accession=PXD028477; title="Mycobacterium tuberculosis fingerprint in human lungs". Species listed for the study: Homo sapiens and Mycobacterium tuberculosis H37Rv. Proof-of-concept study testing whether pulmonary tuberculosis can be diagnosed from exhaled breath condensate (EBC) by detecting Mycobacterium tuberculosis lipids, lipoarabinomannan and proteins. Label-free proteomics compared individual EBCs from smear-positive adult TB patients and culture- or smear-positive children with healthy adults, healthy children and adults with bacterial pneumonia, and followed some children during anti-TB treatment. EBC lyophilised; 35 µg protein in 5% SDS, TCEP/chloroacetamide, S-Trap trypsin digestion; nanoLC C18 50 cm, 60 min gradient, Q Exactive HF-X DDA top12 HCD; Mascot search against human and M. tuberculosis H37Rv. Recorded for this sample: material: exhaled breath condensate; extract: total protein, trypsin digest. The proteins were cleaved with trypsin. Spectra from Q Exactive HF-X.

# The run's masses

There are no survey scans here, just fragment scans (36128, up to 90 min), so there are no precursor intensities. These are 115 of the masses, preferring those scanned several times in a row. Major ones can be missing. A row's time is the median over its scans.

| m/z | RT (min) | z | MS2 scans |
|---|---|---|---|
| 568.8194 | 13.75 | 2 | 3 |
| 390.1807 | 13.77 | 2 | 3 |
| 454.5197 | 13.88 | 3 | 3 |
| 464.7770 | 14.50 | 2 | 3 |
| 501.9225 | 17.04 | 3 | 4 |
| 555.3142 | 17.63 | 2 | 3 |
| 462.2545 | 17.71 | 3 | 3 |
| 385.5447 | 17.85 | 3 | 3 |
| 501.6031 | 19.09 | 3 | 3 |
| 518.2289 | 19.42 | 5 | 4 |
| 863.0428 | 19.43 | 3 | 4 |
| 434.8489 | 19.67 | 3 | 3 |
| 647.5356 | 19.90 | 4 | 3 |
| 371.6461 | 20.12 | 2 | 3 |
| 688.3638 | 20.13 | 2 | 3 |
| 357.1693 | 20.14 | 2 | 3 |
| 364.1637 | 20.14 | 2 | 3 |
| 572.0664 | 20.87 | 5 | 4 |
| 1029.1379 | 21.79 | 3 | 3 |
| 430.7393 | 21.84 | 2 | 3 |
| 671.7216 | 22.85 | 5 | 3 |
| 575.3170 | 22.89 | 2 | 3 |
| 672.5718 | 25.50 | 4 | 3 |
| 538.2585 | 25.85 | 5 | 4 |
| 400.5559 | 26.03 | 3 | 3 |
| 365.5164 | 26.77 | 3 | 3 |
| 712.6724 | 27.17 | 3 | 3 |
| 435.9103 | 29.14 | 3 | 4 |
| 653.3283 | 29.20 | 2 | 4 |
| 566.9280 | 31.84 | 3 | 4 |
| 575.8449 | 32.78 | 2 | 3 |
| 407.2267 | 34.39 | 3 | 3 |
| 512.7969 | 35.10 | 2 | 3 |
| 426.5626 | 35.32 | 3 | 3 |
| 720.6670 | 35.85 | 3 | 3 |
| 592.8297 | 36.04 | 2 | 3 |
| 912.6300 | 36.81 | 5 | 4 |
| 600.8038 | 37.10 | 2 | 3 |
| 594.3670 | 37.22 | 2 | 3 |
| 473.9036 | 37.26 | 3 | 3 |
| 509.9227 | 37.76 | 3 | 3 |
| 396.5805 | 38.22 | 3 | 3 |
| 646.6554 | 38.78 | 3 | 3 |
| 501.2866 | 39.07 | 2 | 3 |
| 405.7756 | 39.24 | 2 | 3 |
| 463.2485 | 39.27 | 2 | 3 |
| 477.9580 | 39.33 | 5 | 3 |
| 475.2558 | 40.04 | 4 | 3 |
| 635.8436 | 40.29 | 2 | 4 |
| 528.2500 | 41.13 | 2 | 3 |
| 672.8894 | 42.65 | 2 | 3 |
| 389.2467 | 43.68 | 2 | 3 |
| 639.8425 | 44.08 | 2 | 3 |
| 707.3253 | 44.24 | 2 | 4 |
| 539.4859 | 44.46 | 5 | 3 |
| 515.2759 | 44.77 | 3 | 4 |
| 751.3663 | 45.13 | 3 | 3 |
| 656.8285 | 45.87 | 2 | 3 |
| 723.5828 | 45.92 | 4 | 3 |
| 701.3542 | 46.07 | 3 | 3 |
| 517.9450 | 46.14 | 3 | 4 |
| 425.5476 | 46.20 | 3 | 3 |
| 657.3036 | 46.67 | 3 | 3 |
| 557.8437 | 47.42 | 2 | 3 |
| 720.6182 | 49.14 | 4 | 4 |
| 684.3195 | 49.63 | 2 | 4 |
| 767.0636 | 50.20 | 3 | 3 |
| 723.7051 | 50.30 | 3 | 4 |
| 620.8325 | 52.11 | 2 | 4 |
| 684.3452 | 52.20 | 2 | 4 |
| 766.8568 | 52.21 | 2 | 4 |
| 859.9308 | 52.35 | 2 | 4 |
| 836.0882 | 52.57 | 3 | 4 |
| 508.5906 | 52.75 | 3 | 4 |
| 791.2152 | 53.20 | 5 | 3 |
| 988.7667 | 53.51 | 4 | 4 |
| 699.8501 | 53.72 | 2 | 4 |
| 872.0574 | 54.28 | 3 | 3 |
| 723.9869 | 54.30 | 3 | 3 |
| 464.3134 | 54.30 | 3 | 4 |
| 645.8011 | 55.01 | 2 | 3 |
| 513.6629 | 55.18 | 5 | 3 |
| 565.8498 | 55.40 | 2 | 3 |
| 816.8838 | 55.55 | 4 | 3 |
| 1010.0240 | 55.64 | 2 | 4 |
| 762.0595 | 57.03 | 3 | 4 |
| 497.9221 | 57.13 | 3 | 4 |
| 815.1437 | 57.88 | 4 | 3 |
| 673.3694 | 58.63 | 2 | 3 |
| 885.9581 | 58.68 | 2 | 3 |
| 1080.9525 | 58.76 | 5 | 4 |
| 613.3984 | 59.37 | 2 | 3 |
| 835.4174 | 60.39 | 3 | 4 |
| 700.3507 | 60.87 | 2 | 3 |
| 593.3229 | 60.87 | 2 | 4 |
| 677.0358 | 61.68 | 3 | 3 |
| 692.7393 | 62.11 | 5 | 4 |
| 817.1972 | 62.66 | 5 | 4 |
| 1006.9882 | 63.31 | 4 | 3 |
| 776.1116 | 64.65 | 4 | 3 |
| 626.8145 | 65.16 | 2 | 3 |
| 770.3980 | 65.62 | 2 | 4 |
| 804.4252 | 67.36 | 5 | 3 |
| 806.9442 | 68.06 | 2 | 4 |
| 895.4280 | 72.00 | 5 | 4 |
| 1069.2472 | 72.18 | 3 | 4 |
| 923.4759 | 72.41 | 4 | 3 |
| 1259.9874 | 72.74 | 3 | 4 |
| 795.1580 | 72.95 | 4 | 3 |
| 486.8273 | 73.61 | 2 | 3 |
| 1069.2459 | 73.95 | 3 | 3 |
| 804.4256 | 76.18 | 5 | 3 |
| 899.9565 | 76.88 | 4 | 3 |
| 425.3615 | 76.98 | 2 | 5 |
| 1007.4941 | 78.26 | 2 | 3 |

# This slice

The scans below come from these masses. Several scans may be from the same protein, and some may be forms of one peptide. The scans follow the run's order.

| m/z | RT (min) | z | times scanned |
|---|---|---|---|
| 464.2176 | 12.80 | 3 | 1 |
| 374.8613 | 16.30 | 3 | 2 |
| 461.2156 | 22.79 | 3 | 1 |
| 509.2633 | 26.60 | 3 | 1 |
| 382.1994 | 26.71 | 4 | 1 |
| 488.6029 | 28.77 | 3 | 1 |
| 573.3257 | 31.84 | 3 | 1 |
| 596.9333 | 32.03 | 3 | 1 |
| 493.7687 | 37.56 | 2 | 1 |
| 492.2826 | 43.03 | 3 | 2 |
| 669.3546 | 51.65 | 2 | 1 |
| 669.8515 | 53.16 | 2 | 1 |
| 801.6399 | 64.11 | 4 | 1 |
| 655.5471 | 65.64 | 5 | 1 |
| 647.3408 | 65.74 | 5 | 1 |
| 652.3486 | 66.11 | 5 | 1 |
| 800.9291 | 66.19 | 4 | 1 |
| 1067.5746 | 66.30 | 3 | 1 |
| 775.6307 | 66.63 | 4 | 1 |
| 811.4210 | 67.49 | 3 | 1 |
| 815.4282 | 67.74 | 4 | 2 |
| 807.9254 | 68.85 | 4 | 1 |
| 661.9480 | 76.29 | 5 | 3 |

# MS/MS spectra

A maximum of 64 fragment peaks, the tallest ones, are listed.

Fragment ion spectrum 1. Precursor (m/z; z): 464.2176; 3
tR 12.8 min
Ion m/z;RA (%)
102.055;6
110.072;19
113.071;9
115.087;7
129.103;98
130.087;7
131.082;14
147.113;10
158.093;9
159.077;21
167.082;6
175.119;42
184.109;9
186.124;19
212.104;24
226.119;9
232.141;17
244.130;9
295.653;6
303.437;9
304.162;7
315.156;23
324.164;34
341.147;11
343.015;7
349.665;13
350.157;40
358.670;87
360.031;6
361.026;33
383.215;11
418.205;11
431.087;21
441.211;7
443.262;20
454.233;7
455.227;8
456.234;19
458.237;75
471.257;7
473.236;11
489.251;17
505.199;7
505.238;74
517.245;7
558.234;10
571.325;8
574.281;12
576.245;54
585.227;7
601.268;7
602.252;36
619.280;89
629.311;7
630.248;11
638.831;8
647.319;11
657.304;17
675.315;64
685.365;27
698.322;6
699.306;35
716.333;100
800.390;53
Annotation:
102.06: imm(E)
131.08: a2
158.09: y1-NH3
159.08: b2
175.12: y1
184.11: internal PN-CO
186.12: internal GK
212.10: internal PN
304.16: y2
349.67: y6-H2O++
350.16: y6-NH3++
358.67: y6++
418.21: y3
505.24: y4
517.25: internal KEC(+57.02)V
558.23: b5-H2O
576.25: b5
601.27: y5-H2O
602.25: y5-NH3
619.28: y5
647.32: a6
657.30: b6-H2O
675.32: b6
698.32: y6-H2O
699.31: y6-NH3
716.33: y6
First choice: TGKEC(+57.02)VPNSNER (prob. 0.99)

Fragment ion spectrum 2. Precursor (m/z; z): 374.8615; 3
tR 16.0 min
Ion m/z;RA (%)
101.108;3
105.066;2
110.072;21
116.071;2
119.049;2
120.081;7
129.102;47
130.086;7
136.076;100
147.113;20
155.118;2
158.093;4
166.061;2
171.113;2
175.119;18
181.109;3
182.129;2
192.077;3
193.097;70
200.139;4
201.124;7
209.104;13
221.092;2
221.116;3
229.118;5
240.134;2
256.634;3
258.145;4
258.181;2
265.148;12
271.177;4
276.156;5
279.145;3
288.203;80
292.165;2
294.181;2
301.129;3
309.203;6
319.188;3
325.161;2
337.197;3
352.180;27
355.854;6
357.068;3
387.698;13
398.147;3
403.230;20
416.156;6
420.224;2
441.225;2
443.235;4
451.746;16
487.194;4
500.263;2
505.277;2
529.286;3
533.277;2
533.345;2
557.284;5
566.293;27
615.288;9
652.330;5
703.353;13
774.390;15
Annotation: none made
First choice: unassigned

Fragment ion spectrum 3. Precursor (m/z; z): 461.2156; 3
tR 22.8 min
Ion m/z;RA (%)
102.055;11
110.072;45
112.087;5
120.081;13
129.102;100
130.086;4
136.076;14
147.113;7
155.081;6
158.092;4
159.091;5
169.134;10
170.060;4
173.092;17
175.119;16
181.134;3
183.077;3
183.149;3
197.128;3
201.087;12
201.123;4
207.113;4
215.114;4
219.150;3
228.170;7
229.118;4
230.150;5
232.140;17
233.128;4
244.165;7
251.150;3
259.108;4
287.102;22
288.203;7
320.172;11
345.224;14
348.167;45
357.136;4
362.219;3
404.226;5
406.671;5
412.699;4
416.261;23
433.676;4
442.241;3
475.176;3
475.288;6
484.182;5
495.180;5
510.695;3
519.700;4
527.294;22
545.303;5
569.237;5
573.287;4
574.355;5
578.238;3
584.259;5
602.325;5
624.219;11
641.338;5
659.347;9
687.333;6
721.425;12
Annotation:
102.06: imm(E)
110.07: imm(H)
112.09: imm(R-NH3)
120.08: imm(F)
158.09: y1-NH3
169.13: a2
175.12: y1
197.13: b2
348.17: b6++
412.70: y6++
573.29: y4
584.26: y9-H2O++
687.33: y5
First choice: PVEMTHNHNFR (prob. 0.85)

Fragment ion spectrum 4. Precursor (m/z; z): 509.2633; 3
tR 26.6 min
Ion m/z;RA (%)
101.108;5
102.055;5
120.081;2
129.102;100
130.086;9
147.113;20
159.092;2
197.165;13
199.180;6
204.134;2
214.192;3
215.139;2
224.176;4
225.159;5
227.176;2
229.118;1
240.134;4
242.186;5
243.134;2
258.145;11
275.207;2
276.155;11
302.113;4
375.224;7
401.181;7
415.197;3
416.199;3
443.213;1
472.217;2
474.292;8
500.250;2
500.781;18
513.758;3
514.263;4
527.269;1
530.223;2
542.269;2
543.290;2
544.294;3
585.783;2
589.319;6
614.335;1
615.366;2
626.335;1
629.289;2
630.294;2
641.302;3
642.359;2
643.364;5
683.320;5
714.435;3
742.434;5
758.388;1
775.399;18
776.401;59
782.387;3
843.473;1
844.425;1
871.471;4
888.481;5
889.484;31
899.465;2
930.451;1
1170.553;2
Annotation:
101.11: imm(K)
102.06: imm(E)
120.08: imm(F)
129.10: y1-H2O
130.09: y1-NH3
147.11: y1
199.18: a2
227.18: b2
275.21: y2
513.76: y8++
514.26: y8++ M+1
542.27: y9++
585.78: y10++
641.30: y11-H2O++
683.32: y5
782.39: y6
1170.55: y10
First choice: ILESGPFVSC(+119.00)VKK (prob. 0.40)

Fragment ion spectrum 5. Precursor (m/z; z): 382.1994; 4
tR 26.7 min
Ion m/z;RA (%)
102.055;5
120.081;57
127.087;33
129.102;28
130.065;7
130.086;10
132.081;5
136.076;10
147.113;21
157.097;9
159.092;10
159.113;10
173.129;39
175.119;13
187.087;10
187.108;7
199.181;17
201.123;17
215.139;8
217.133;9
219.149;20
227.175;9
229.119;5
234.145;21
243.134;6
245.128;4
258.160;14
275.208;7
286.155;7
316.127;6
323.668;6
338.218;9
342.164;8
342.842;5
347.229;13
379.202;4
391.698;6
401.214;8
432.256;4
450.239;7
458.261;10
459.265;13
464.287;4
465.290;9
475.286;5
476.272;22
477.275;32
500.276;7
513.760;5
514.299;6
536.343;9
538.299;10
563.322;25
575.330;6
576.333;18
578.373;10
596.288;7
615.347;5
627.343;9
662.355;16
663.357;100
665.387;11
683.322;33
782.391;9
Annotation:
102.06: imm(E)
120.08: imm(F)
129.10: y1-H2O
130.09: y1-NH3
147.11: y1
199.18: a2
227.18: b2
275.21: y2
342.16: y5++
342.84: y8+++
391.70: y6++
500.28: b5
513.76: y8++
596.29: y4
683.32: y5
782.39: y6
First choice: ILESGPFVSC(+119.00)VKK (prob. 0.90)

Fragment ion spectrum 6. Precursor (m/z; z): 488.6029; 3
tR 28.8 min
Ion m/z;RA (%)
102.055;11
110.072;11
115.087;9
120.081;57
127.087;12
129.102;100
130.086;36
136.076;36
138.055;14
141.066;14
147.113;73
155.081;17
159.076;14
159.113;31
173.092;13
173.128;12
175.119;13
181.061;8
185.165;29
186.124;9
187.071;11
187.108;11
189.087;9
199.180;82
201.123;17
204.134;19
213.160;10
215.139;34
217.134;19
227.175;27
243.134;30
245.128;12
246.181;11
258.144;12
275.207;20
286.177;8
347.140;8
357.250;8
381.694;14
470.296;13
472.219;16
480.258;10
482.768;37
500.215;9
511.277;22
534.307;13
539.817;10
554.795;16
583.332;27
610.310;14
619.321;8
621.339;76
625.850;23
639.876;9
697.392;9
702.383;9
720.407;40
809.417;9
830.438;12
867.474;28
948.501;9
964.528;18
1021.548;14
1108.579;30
Relative to scan 5, this peptide measures about 61.98 Da lighter. Recurring here: scan 5's b2, y1 and y2. Shifted by that mass, divided by the ion's charge: that scan's y4 to 534.31, y5 to 621.34, y6 to 720.41, y8++ to 482.77.
Annotation:
102.06: imm(E)
120.08: imm(F)
127.09: internal GP-CO
129.10: y1-H2O
130.09: y1-NH3
147.11: y1
155.08: internal GP
159.11: internal VS-CO
187.11: internal VS
199.18: a2
215.14: internal LE-CO
217.13: internal PF-CO
227.18: b2
243.13: internal LE
245.13: internal PF
275.21: y2
347.14: internal VSC(+57.02)
357.25: y3-NH3
482.77: y8++
511.28: y9++
534.31: y4
554.80: y10++
610.31: y11-H2O++
619.32: y11++
621.34: y5
720.41: y6
867.47: y7
964.53: y8
1021.55: y9
1108.58: y10
First choice: ILESGPFVSC(+57.02)VKK (prob. 0.99)

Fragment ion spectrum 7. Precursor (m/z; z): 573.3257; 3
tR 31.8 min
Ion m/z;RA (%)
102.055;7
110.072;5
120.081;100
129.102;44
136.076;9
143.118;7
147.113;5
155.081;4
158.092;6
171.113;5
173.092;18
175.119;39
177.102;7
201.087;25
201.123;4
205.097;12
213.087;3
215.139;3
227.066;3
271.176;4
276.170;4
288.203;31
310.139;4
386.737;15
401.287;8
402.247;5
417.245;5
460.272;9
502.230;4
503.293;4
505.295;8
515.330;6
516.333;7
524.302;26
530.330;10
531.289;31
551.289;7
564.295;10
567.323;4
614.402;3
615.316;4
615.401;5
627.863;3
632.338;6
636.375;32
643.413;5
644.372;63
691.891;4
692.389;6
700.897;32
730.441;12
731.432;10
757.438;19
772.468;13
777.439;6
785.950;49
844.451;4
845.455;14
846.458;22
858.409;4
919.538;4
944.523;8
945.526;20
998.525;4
Annotation:
102.06: imm(E)
120.08: imm(F)
143.12: internal GL-CO
158.09: y1-NH3
171.11: internal GL
175.12: y1
177.10: a2
201.12: internal SL
205.10: b2
271.18: y2-NH3
288.20: y2
401.29: y3
505.30: y12+++
524.30: y13+++
530.33: y4
567.32: precursor-H2O+++
627.86: y10-NH3++
636.38: y10++
643.41: y5
691.89: y11-H2O++
692.39: y11-NH3++
700.90: y11++
730.44: y6
757.44: y12++
777.44: y13-NH3++
785.95: y13++
First choice: FGLEKRQESLELIR (prob. 0.99)
Probably co-isolated: AEVDDVIQVR [z=2] - b2 201.09, y3 402.25, y4 515.33, y5 614.40, y7 844.45

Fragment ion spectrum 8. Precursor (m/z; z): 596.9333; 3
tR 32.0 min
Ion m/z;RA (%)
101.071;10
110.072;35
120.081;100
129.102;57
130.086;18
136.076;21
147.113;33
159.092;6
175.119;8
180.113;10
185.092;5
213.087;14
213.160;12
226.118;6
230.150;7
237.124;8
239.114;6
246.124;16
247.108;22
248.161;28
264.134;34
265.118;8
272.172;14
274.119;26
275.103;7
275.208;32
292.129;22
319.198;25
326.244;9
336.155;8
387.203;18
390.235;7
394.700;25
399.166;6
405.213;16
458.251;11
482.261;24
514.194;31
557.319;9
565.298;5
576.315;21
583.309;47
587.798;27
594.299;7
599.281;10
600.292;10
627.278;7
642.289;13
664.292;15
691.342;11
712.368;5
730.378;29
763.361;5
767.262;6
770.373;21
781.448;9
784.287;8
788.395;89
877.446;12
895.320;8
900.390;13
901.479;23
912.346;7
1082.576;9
Annotation: none made
First choice: unidentified

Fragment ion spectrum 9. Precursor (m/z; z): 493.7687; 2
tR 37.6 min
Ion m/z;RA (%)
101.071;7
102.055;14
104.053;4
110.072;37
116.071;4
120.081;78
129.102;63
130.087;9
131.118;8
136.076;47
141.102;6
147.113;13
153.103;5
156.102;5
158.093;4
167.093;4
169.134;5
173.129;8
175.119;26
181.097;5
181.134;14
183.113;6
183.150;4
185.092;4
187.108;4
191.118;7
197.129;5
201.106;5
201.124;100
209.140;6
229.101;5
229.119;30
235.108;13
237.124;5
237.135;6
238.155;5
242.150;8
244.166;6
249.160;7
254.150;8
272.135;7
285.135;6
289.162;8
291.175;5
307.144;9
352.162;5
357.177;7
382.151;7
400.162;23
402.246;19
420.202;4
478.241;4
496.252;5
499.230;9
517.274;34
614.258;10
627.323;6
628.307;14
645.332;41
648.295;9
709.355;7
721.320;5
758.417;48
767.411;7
Annotation: none made
First choice: no reliable match

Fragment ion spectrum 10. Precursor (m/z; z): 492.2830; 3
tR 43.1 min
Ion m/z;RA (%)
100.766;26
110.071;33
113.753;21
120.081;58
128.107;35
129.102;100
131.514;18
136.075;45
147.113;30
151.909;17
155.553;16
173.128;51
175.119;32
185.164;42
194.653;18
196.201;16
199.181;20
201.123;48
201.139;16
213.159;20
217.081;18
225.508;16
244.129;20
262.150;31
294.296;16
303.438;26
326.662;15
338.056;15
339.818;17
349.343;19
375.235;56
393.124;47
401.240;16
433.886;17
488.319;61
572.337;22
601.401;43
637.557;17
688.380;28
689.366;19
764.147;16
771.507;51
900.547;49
Annotation:
173.13: a2
175.12: y1
201.12: b2
262.15: y2
375.24: y3
488.32: y4
572.34: y10++
601.40: y5
688.38: y12++
771.51: y7
900.55: y8
First choice: VTMDKEGLLLLSR (prob. 0.99)

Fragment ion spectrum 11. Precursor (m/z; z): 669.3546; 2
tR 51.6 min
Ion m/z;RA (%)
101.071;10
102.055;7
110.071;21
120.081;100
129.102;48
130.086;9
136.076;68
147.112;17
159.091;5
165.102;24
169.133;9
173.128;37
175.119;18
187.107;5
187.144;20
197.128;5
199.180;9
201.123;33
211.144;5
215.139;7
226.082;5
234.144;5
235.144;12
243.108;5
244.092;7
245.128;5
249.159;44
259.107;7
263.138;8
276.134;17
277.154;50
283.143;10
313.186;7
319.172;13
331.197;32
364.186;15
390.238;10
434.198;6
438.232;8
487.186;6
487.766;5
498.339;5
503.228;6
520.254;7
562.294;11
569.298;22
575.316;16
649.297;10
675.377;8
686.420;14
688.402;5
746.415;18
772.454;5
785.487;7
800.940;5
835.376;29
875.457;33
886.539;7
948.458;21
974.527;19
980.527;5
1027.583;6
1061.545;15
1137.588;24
Annotation:
102.06: imm(E)
136.08: imm(Y)
173.13: a2
175.12: y1
201.12: b2
319.17: y3
364.19: b3
434.20: y4
438.23: y8++
487.77: y9++
562.29: y5
569.30: y10++
675.38: y6
746.42: y7
875.46: y8
974.53: y9
1137.59: y10
First choice: TVYVEAIKDSGR (prob. 0.99)

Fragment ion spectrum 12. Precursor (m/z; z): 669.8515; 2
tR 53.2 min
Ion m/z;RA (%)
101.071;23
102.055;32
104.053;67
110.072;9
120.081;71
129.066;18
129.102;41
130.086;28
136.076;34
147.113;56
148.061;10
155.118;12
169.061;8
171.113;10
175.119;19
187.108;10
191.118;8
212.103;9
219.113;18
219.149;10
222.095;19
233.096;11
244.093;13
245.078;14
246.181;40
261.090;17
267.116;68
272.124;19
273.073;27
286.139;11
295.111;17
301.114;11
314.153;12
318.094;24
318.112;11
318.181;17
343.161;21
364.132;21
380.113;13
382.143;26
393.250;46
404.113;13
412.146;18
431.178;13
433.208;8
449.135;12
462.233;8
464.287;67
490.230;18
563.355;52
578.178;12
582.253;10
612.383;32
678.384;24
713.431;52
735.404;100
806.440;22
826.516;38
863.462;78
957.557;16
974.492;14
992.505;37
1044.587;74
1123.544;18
Annotation:
104.05: imm(M)
136.08: imm(Y)
175.12: y1
267.12: a2
295.11: b2
364.13: b3-H2O
382.14: b3
612.38: y5
713.43: y6
826.52: y7
957.56: y8
1044.59: y9
First choice: MYSMITPNILR (prob. 0.99)

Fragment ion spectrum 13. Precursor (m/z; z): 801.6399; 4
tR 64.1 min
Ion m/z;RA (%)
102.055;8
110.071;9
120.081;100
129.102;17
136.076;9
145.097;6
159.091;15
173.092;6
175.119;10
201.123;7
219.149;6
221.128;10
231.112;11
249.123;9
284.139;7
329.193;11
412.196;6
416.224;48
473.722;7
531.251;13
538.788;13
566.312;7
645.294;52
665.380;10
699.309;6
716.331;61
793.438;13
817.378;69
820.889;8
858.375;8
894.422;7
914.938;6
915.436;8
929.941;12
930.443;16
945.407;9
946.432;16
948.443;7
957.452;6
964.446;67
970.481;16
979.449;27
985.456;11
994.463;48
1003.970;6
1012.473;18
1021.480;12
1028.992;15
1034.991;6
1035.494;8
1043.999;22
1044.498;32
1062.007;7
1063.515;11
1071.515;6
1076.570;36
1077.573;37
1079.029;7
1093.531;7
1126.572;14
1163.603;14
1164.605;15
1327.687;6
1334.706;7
Annotation:
102.06: imm(E)
110.07: imm(H)
120.08: imm(F)
136.08: imm(Y)
145.10: internal TA-CO
159.09: imm(W)
173.09: internal TA
175.12: y1
201.12: internal SL
221.13: internal FT-CO
231.11: internal FT-H2O
249.12: internal FT
329.19: y3
416.22: y4
473.72: y9-H2O++
531.25: y5
645.29: y6
699.31: y7-NH3
716.33: y7
817.38: y8
946.43: y9-H2O
948.44: b15-NH3++
964.45: y9
1012.47: b16-H2O++
1021.48: b16++
1062.01: b17-H2O++
1063.52: y10
First choice: SYWK(+162.05)SLGISPFHEFAEVVFTANDSGPR (prob. 0.40)

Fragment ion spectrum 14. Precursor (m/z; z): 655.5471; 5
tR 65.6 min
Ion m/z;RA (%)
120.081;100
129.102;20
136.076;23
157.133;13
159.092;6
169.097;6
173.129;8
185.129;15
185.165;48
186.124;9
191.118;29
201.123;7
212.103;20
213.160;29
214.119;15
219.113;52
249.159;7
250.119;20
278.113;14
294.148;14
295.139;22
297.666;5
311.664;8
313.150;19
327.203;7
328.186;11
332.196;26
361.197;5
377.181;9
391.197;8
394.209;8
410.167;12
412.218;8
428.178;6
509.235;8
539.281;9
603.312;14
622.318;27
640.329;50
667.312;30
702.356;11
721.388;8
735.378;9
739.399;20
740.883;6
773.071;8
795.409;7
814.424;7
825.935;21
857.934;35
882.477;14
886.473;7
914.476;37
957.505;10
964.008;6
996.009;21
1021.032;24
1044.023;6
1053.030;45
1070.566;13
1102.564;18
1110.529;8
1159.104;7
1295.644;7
Annotation:
120.08: imm(F)
129.10: y1-H2O
136.08: imm(Y)
157.13: internal AL-CO
159.09: imm(W)
173.13: internal TV-CO
185.13: internal AL
185.17: a2
186.12: internal GK
191.12: internal FA-CO
201.12: internal TV
212.10: internal PN
213.16: b2
214.12: internal VN
219.11: internal FA
250.12: internal NY-CO
278.11: internal NY
294.15: y2
295.14: internal PNT-H2O
313.15: internal PNT
327.20: internal LVN
328.19: b3
332.20: internal FAL
377.18: internal VNY
391.20: internal NYI
412.22: internal PNTV
428.18: internal DPNT
539.28: b5
603.31: y5-CH4SO
622.32: b6-H2O
640.33: b6
667.31: y5
702.36: y16+++
721.39: b7-H2O
735.38: y17+++
739.40: b7
740.88: y11++
773.07: y18+++
795.41: y6
814.42: y12++
825.94: y13-CH4SO++
857.93: y13++
882.48: y14-CH4SO++
886.47: b8
914.48: y14++
957.51: b9
964.01: y15-CH4SO++
996.01: y15++
1021.03: y16-CH4SO++
1044.02: y16-H2O++
1053.03: y16++
1070.57: y17-CH4SO++
1102.56: y17++
1110.53: y8
1159.10: y18++
1295.64: y10
First choice: VLDPNTVFALVNYISFK(+57.02)GKWEKPFEM(+15.99)K (prob. 0.55) or VLDPNTVFALVNYISFKGK(+57.02)WEKPFEM(+15.99)K (prob. 0.15)
Localization is not certain.

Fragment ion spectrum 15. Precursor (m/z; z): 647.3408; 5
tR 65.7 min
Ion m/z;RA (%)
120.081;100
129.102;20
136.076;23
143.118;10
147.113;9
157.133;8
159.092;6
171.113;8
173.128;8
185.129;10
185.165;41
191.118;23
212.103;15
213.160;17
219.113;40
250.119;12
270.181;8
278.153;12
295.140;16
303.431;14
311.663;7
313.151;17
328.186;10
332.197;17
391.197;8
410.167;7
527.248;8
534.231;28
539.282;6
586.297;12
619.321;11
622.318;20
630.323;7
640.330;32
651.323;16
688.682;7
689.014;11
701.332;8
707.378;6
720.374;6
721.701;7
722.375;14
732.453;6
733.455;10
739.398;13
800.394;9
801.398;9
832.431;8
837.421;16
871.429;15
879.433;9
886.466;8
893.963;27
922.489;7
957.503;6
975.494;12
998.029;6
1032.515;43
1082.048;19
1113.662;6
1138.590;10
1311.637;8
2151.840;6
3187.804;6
Annotation:
120.08: imm(F)
129.10: y1-H2O
136.08: imm(Y)
147.11: y1
157.13: internal AL-CO
159.09: imm(W)
185.13: internal AL
185.17: a2
191.12: internal FA-CO
212.10: internal PN
213.16: b2
219.11: internal FA
278.15: y2
295.14: internal PNT-H2O
313.15: internal PNT
328.19: b3
332.20: internal FAL
391.20: internal NYI
539.28: b5
622.32: b6-H2O
630.32: internal PNTVFA
640.33: b6
651.32: y5
688.68: y16+++
689.01: y16+++ M+1
720.37: y11++
721.70: y17+++
722.38: b7-NH3
739.40: b7
837.42: y13++
886.47: b8
893.96: y14++
957.50: b9
975.49: y15++
1032.52: y16++
1082.05: y17++
1138.59: y18++
1311.64: y10
First choice: VLDPNTVFALVNYISFKGKW(+31.99)EKPFEMK (prob. 0.85)

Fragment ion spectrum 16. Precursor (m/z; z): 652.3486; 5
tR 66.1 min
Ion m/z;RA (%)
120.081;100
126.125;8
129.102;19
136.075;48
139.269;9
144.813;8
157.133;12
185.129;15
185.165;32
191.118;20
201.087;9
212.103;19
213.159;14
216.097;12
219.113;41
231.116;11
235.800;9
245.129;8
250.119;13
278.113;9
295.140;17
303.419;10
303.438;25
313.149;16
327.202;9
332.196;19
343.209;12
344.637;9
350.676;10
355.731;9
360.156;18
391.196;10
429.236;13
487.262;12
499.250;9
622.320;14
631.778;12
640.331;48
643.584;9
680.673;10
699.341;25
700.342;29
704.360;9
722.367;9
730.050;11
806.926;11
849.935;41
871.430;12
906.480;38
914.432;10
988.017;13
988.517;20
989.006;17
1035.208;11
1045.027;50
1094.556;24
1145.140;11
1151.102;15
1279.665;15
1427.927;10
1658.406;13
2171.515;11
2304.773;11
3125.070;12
Annotation:
120.08: imm(F)
129.10: y1-H2O
136.08: imm(Y)
157.13: internal AL-CO
185.13: internal AL
185.17: a2
191.12: internal FA-CO
212.10: internal PN
213.16: b2
216.10: internal NT
219.11: internal FA
245.13: internal PF
250.12: internal NY-CO
278.11: internal NY
295.14: internal PNT-H2O
313.15: internal PNT
327.20: internal LVN
332.20: internal FAL
391.20: internal NYI
622.32: b6-H2O
640.33: b6
722.37: b7-NH3
730.05: y17+++
849.94: y13++
906.48: y14++
988.02: y15++
988.52: y15++ M+1
1045.03: y16++
1094.56: y17++
1151.10: y18++
1279.67: y10
First choice: VLDPNTVFALVNYISFK(+57.02)GKWEKPFEMK (prob. 0.25)

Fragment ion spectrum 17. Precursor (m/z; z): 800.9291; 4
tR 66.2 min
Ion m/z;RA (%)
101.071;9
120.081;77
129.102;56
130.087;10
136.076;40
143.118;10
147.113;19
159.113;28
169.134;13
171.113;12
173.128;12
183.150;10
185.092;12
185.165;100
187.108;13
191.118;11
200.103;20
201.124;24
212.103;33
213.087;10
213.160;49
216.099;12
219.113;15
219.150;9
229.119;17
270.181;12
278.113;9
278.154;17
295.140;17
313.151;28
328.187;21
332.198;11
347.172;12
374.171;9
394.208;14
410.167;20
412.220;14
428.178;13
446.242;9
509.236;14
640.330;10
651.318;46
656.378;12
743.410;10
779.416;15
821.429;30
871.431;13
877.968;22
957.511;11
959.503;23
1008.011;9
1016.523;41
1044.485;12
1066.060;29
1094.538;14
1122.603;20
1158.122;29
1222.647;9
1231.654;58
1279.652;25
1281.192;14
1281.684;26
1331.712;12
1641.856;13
Relative to scan 15, this peptide measures about 31.98 Da lighter. Recurring here: scan 15's b2, b3, b6, b9, y1, y2 and y5. Moved by the same mass, divided by the ion's charge: that scan's y10 to 1279.65, y13++ to 821.43, y14++ to 877.97, y15++ to 959.50, y16++ to 1016.52.
Annotation:
120.08: imm(F)
129.10: y1-H2O
130.09: y1-NH3
136.08: imm(Y)
147.11: y1
173.13: internal TV-CO
185.09: internal DP-CO
185.17: a2
191.12: internal FA-CO
201.12: internal TV
212.10: internal PN
213.09: internal DP
213.16: b2
216.10: internal NT
219.11: internal FA
229.12: internal LD
278.11: internal NY
278.15: y2
295.14: internal PNT-H2O
313.15: internal PNT
328.19: b3
332.20: internal FAL
374.17: internal PFE
412.22: internal PNTV
428.18: internal DPNT
640.33: b6
651.32: y5
779.42: y6
821.43: y13++
877.97: y14++
957.51: b9
959.50: y15++
1008.01: y16-NH3++
1016.52: y16++
1066.06: y17++
1094.54: y8
1122.60: y18++
1158.12: y19++
1231.65: y20++
1279.65: y10
1281.19: y21++
1281.68: y21++ M+1
1331.71: y22++
1641.86: y13
First choice: VLDPNTVFALVNYISFKGKWEKPFEMK (prob. 0.99)

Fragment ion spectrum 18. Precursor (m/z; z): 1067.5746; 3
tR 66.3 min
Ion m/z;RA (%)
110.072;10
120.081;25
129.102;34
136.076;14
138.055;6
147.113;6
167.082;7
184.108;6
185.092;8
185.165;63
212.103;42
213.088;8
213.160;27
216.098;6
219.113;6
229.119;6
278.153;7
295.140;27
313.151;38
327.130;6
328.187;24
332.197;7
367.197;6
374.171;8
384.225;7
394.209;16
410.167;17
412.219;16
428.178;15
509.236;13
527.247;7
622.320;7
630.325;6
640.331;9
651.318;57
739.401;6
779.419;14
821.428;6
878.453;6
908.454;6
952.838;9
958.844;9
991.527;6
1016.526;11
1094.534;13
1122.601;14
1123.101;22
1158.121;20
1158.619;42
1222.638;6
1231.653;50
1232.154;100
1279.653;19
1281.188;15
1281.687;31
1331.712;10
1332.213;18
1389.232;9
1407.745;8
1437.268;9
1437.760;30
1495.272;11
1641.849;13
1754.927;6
The same neutral mass as scan 17, at another charge and at about the same time. The peaks in common include that scan's y13, y13++, y16++, y18++, y19++, y20++, y21++ and y22++.
Annotation:
120.08: imm(F)
129.10: y1-H2O
136.08: imm(Y)
147.11: y1
184.11: internal PN-CO
185.09: internal DP-CO
185.17: a2
212.10: internal PN
213.09: internal DP
213.16: b2
216.10: internal NT
219.11: internal FA
229.12: internal LD
278.15: y2
295.14: internal PNT-H2O
313.15: internal PNT
327.13: internal DPN
328.19: b3
332.20: internal FAL
374.17: internal PFE
412.22: internal PNTV
428.18: internal DPNT
622.32: b6-H2O
630.33: internal PNTVFA
640.33: b6
651.32: y5
739.40: b7
779.42: y6
821.43: y13++
908.45: y7
1016.53: y16++
1094.53: y8
1122.60: y18++
1123.10: y18++ M+1
1158.12: y19++
1158.62: y19++ M+1
1222.64: y9
1231.65: y20++
1232.15: y20++ M+1
1279.65: y10
1281.19: y21++
1281.69: y21++ M+1
1331.71: y22++
1332.21: y22++ M+1
1389.23: b24-NH3++
1407.75: y11
1437.27: y24++
1641.85: y13
1754.93: y14
First choice: VLDPNTVFALVNYISFKGKWEKPFEMK (prob. 0.90)

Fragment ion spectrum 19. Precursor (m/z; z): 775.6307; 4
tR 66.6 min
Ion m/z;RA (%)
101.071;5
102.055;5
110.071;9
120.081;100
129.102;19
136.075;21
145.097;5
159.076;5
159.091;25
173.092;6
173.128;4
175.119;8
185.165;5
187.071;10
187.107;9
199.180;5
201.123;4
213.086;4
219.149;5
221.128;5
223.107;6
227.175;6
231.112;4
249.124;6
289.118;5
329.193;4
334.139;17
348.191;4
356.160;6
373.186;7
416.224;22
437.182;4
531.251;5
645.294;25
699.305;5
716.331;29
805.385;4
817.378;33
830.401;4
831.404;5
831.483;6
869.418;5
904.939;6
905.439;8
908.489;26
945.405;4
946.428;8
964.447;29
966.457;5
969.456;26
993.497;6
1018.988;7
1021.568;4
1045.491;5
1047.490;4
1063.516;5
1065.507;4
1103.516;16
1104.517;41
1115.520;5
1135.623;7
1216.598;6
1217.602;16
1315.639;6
Annotation:
102.06: imm(E)
110.07: imm(H)
120.08: imm(F)
136.08: imm(Y)
145.10: internal TA-CO
159.09: imm(W)
173.09: internal TA
173.13: internal SL-CO
175.12: y1
201.12: internal SL
221.13: internal FT-CO
223.11: a2
231.11: internal FT-H2O
249.12: internal FT
329.19: y3
348.19: internal VFT
373.19: internal WK(+58.01)
416.22: y4
437.18: b3
531.25: y5
645.29: y6
699.31: y7-NH3
716.33: y7
805.39: b6-H2O
817.38: y8
869.42: b14++
904.94: b15++
905.44: b15++ M+1
946.43: y9-H2O
964.45: y9
969.46: b16++
993.50: b8
1018.99: b17++
1063.52: y10
First choice: SYWK(+58.01)SLGISPFHEFAEVVFTANDSGPR (prob. 0.70)

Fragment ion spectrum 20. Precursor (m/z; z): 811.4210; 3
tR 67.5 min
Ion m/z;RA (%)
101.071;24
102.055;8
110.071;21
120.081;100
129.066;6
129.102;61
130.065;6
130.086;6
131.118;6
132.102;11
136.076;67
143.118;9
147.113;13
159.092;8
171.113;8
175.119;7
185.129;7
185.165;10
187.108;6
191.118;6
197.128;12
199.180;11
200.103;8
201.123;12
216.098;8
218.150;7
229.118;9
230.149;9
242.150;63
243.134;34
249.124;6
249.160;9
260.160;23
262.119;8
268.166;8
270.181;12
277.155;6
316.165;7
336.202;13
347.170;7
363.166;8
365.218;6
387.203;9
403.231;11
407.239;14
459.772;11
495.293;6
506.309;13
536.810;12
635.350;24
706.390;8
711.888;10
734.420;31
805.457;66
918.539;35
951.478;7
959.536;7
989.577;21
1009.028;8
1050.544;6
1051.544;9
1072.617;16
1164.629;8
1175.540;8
Annotation:
101.07: imm(Q)
102.06: imm(E)
110.07: imm(H)
120.08: imm(F)
132.10: y1
136.08: imm(Y)
143.12: internal AV-CO
171.11: internal AV
185.13: internal AL
201.12: internal VE-CO
229.12: internal VE
242.15: y2-H2O
243.13: y2-NH3
249.12: internal TF
249.16: internal YL-CO
260.16: y2
262.12: internal FN
277.16: internal YL
336.20: b3
363.17: internal TFN
403.23: b8++
407.24: b4
459.77: b9++
495.29: b10++
506.31: b5
536.81: b11-H2O++
635.35: b6
711.89: b14++
734.42: b7
805.46: b8
918.54: b9
989.58: b10
1072.62: b11-H2O
First choice: VVHAVEVALATFNAESNGSYLQL (prob. 0.99)

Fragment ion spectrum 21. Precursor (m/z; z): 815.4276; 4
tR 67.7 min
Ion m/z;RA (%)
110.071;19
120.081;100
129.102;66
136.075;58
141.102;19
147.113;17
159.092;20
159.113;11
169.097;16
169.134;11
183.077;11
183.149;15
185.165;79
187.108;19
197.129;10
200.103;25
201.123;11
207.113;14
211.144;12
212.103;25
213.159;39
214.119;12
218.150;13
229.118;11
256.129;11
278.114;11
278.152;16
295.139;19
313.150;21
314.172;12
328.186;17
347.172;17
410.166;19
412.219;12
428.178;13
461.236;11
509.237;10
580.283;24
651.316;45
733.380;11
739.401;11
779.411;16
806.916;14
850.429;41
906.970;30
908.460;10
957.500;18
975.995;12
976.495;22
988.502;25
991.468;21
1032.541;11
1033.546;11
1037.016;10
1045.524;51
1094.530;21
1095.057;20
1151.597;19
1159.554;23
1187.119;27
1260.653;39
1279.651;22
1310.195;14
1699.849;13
Compared with scan 18, this peptide measures about 57.98 Da heavier. The peaks in common include that scan's b7, y1, y2, y5, y6, y7, y8 and y10. Moved by the same mass, divided by the ion's charge: scan 18's y13 to 1699.85, y13++ to 850.43, y16++ to 1045.52, y18++ to 1151.60, y19++ to 1187.12.
Annotation:
120.08: imm(F)
129.10: y1-H2O
136.08: imm(Y)
147.11: y1
159.09: imm(W)
185.17: a2
201.12: internal TV
212.10: internal PN
213.16: b2
214.12: internal VN
229.12: internal LD
278.11: internal NY
278.15: y2
295.14: internal PNT-H2O
313.15: internal PNT
328.19: b3
412.22: internal PNTV
428.18: internal DPNT
651.32: y5
733.38: y11++
739.40: b7
779.41: y6
806.92: y12++
850.43: y13++
906.97: y14++
908.46: y7
957.50: b9
988.50: y15++
1037.02: y16-NH3++
1045.52: y16++
1094.53: y8
1095.06: y17++
1151.60: y18++
1187.12: y19++
1260.65: y20++
1279.65: y10
1310.20: y21++
1699.85: y13
First choice: VLDPNTVFALVNYISFK(+58.01)GKWEKPFEMK (prob. 0.70)

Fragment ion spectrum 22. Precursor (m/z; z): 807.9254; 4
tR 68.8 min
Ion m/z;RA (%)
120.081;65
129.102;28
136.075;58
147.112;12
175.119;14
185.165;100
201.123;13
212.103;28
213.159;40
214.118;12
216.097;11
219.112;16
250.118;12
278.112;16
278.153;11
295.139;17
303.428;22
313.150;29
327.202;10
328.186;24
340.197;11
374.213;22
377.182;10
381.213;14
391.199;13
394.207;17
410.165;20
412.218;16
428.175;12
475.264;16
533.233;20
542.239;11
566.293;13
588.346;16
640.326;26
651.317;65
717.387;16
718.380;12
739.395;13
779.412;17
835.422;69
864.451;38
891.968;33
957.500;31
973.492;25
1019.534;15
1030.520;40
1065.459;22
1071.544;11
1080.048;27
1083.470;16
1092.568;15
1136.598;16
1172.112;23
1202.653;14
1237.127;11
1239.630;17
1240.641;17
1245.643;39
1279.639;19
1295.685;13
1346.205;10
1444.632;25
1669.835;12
Compared with scan 18, this peptide measures about 27.97 Da heavier. Shared peaks include that scan's b3, b6, b7, y1, y2, y5, y6 and y10. Moved by the same mass, divided by the ion's charge: scan 18's y13 to 1669.84, y13++ to 835.42, y16++ to 1030.52, y18++ to 1136.60, y19++ to 1172.11.
Annotation:
120.08: imm(F)
129.10: y1-H2O
136.08: imm(Y)
147.11: y1
185.17: a2
201.12: internal TV
212.10: internal PN
213.16: b2
214.12: internal VN
216.10: internal NT
219.11: internal FA
250.12: internal NY-CO
278.11: internal NY
278.15: y2
295.14: internal PNT-H2O
313.15: internal PNT
327.20: internal LVN
328.19: b3
377.18: internal VNY
391.20: internal NYI
412.22: internal PNTV
428.18: internal DPNT
640.33: b6
651.32: y5
718.38: y11++
739.40: b7
779.41: y6
835.42: y13++
891.97: y14++
957.50: b9
973.49: y15++
1030.52: y16++
1071.54: y17-NH3++
1080.05: y17++
1136.60: y18++
1172.11: y19++
1237.13: y20-NH3++
1245.64: y20++
1279.64: y10
1669.84: y13
First choice: VLDPNTVFALVNYISFK(+27.99)GKWEKPFEMK (prob. 0.60) or VLDPNTVFALVNYIS(+27.99)FKGKWEKPFEMK (prob. 0.25)
Localization is not certain.

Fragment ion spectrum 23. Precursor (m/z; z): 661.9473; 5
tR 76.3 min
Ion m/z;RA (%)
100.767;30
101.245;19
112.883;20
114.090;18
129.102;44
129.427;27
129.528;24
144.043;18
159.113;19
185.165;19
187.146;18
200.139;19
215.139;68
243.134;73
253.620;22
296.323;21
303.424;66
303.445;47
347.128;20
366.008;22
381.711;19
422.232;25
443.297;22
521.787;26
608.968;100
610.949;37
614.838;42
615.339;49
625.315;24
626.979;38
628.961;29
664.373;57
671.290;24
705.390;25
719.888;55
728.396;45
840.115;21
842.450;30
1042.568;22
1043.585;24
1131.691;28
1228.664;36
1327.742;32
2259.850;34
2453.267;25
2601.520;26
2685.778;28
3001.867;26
Annotation:
129.10: y1-H2O
215.14: a2
243.13: b2
443.30: y4
521.79: y9++
614.84: y11++
615.34: y11++ M+1
664.37: y12++
671.29: b6-H2O
705.39: y6
719.89: y13-NH3++
728.40: y13++
840.12: y24+++
842.45: y7
1042.57: y9
1228.66: y11
1327.74: y12
First choice: LESEETVVLEAHGGQGTIQVSVTVHDFPAKK (prob. 0.90)

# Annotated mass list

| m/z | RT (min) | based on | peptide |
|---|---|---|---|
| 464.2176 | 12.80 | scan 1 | TGKEC(+57.02)VPNSNER |
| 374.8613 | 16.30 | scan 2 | unknown |
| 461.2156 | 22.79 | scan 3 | PVEMTHNHNFR |
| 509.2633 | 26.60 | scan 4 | ILESGPFVSC(+119.00)VKK (only a guess) |
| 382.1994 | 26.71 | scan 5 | ILESGPFVSC(+119.00)VKK |
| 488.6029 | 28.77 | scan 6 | ILESGPFVSC(+57.02)VKK |
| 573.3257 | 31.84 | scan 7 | FGLEKRQESLELIR |
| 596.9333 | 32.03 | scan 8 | unknown |
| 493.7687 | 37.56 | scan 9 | unknown |
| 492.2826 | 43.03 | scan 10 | VTMDKEGLLLLSR |
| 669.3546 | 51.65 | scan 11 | TVYVEAIKDSGR |
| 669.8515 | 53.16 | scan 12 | MYSMITPNILR |
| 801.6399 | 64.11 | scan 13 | SYWK(+162.05)SLGISPFHEFAEVVFTANDSGPR (only a guess) |
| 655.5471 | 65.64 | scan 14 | VLDPNTVFALVNYISFK(+57.02)GKWEKPFEM(+15.99)K (uncertain) |
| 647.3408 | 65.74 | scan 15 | VLDPNTVFALVNYISFKGKW(+31.99)EKPFEMK |
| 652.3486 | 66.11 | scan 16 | VLDPNTVFALVNYISFK(+57.02)GKWEKPFEMK (only a guess) |
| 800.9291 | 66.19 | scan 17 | VLDPNTVFALVNYISFKGKWEKPFEMK |
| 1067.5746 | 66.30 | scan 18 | VLDPNTVFALVNYISFKGKWEKPFEMK |
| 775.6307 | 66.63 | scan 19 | SYWK(+58.01)SLGISPFHEFAEVVFTANDSGPR (uncertain) |
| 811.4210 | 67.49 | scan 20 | VVHAVEVALATFNAESNGSYLQL |
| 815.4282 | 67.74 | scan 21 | VLDPNTVFALVNYISFK(+58.01)GKWEKPFEMK (uncertain) |
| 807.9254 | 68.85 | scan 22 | VLDPNTVFALVNYISFK(+27.99)GKWEKPFEMK (site uncertain) |
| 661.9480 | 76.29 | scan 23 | LESEETVVLEAHGGQGTIQVSVTVHDFPAKK |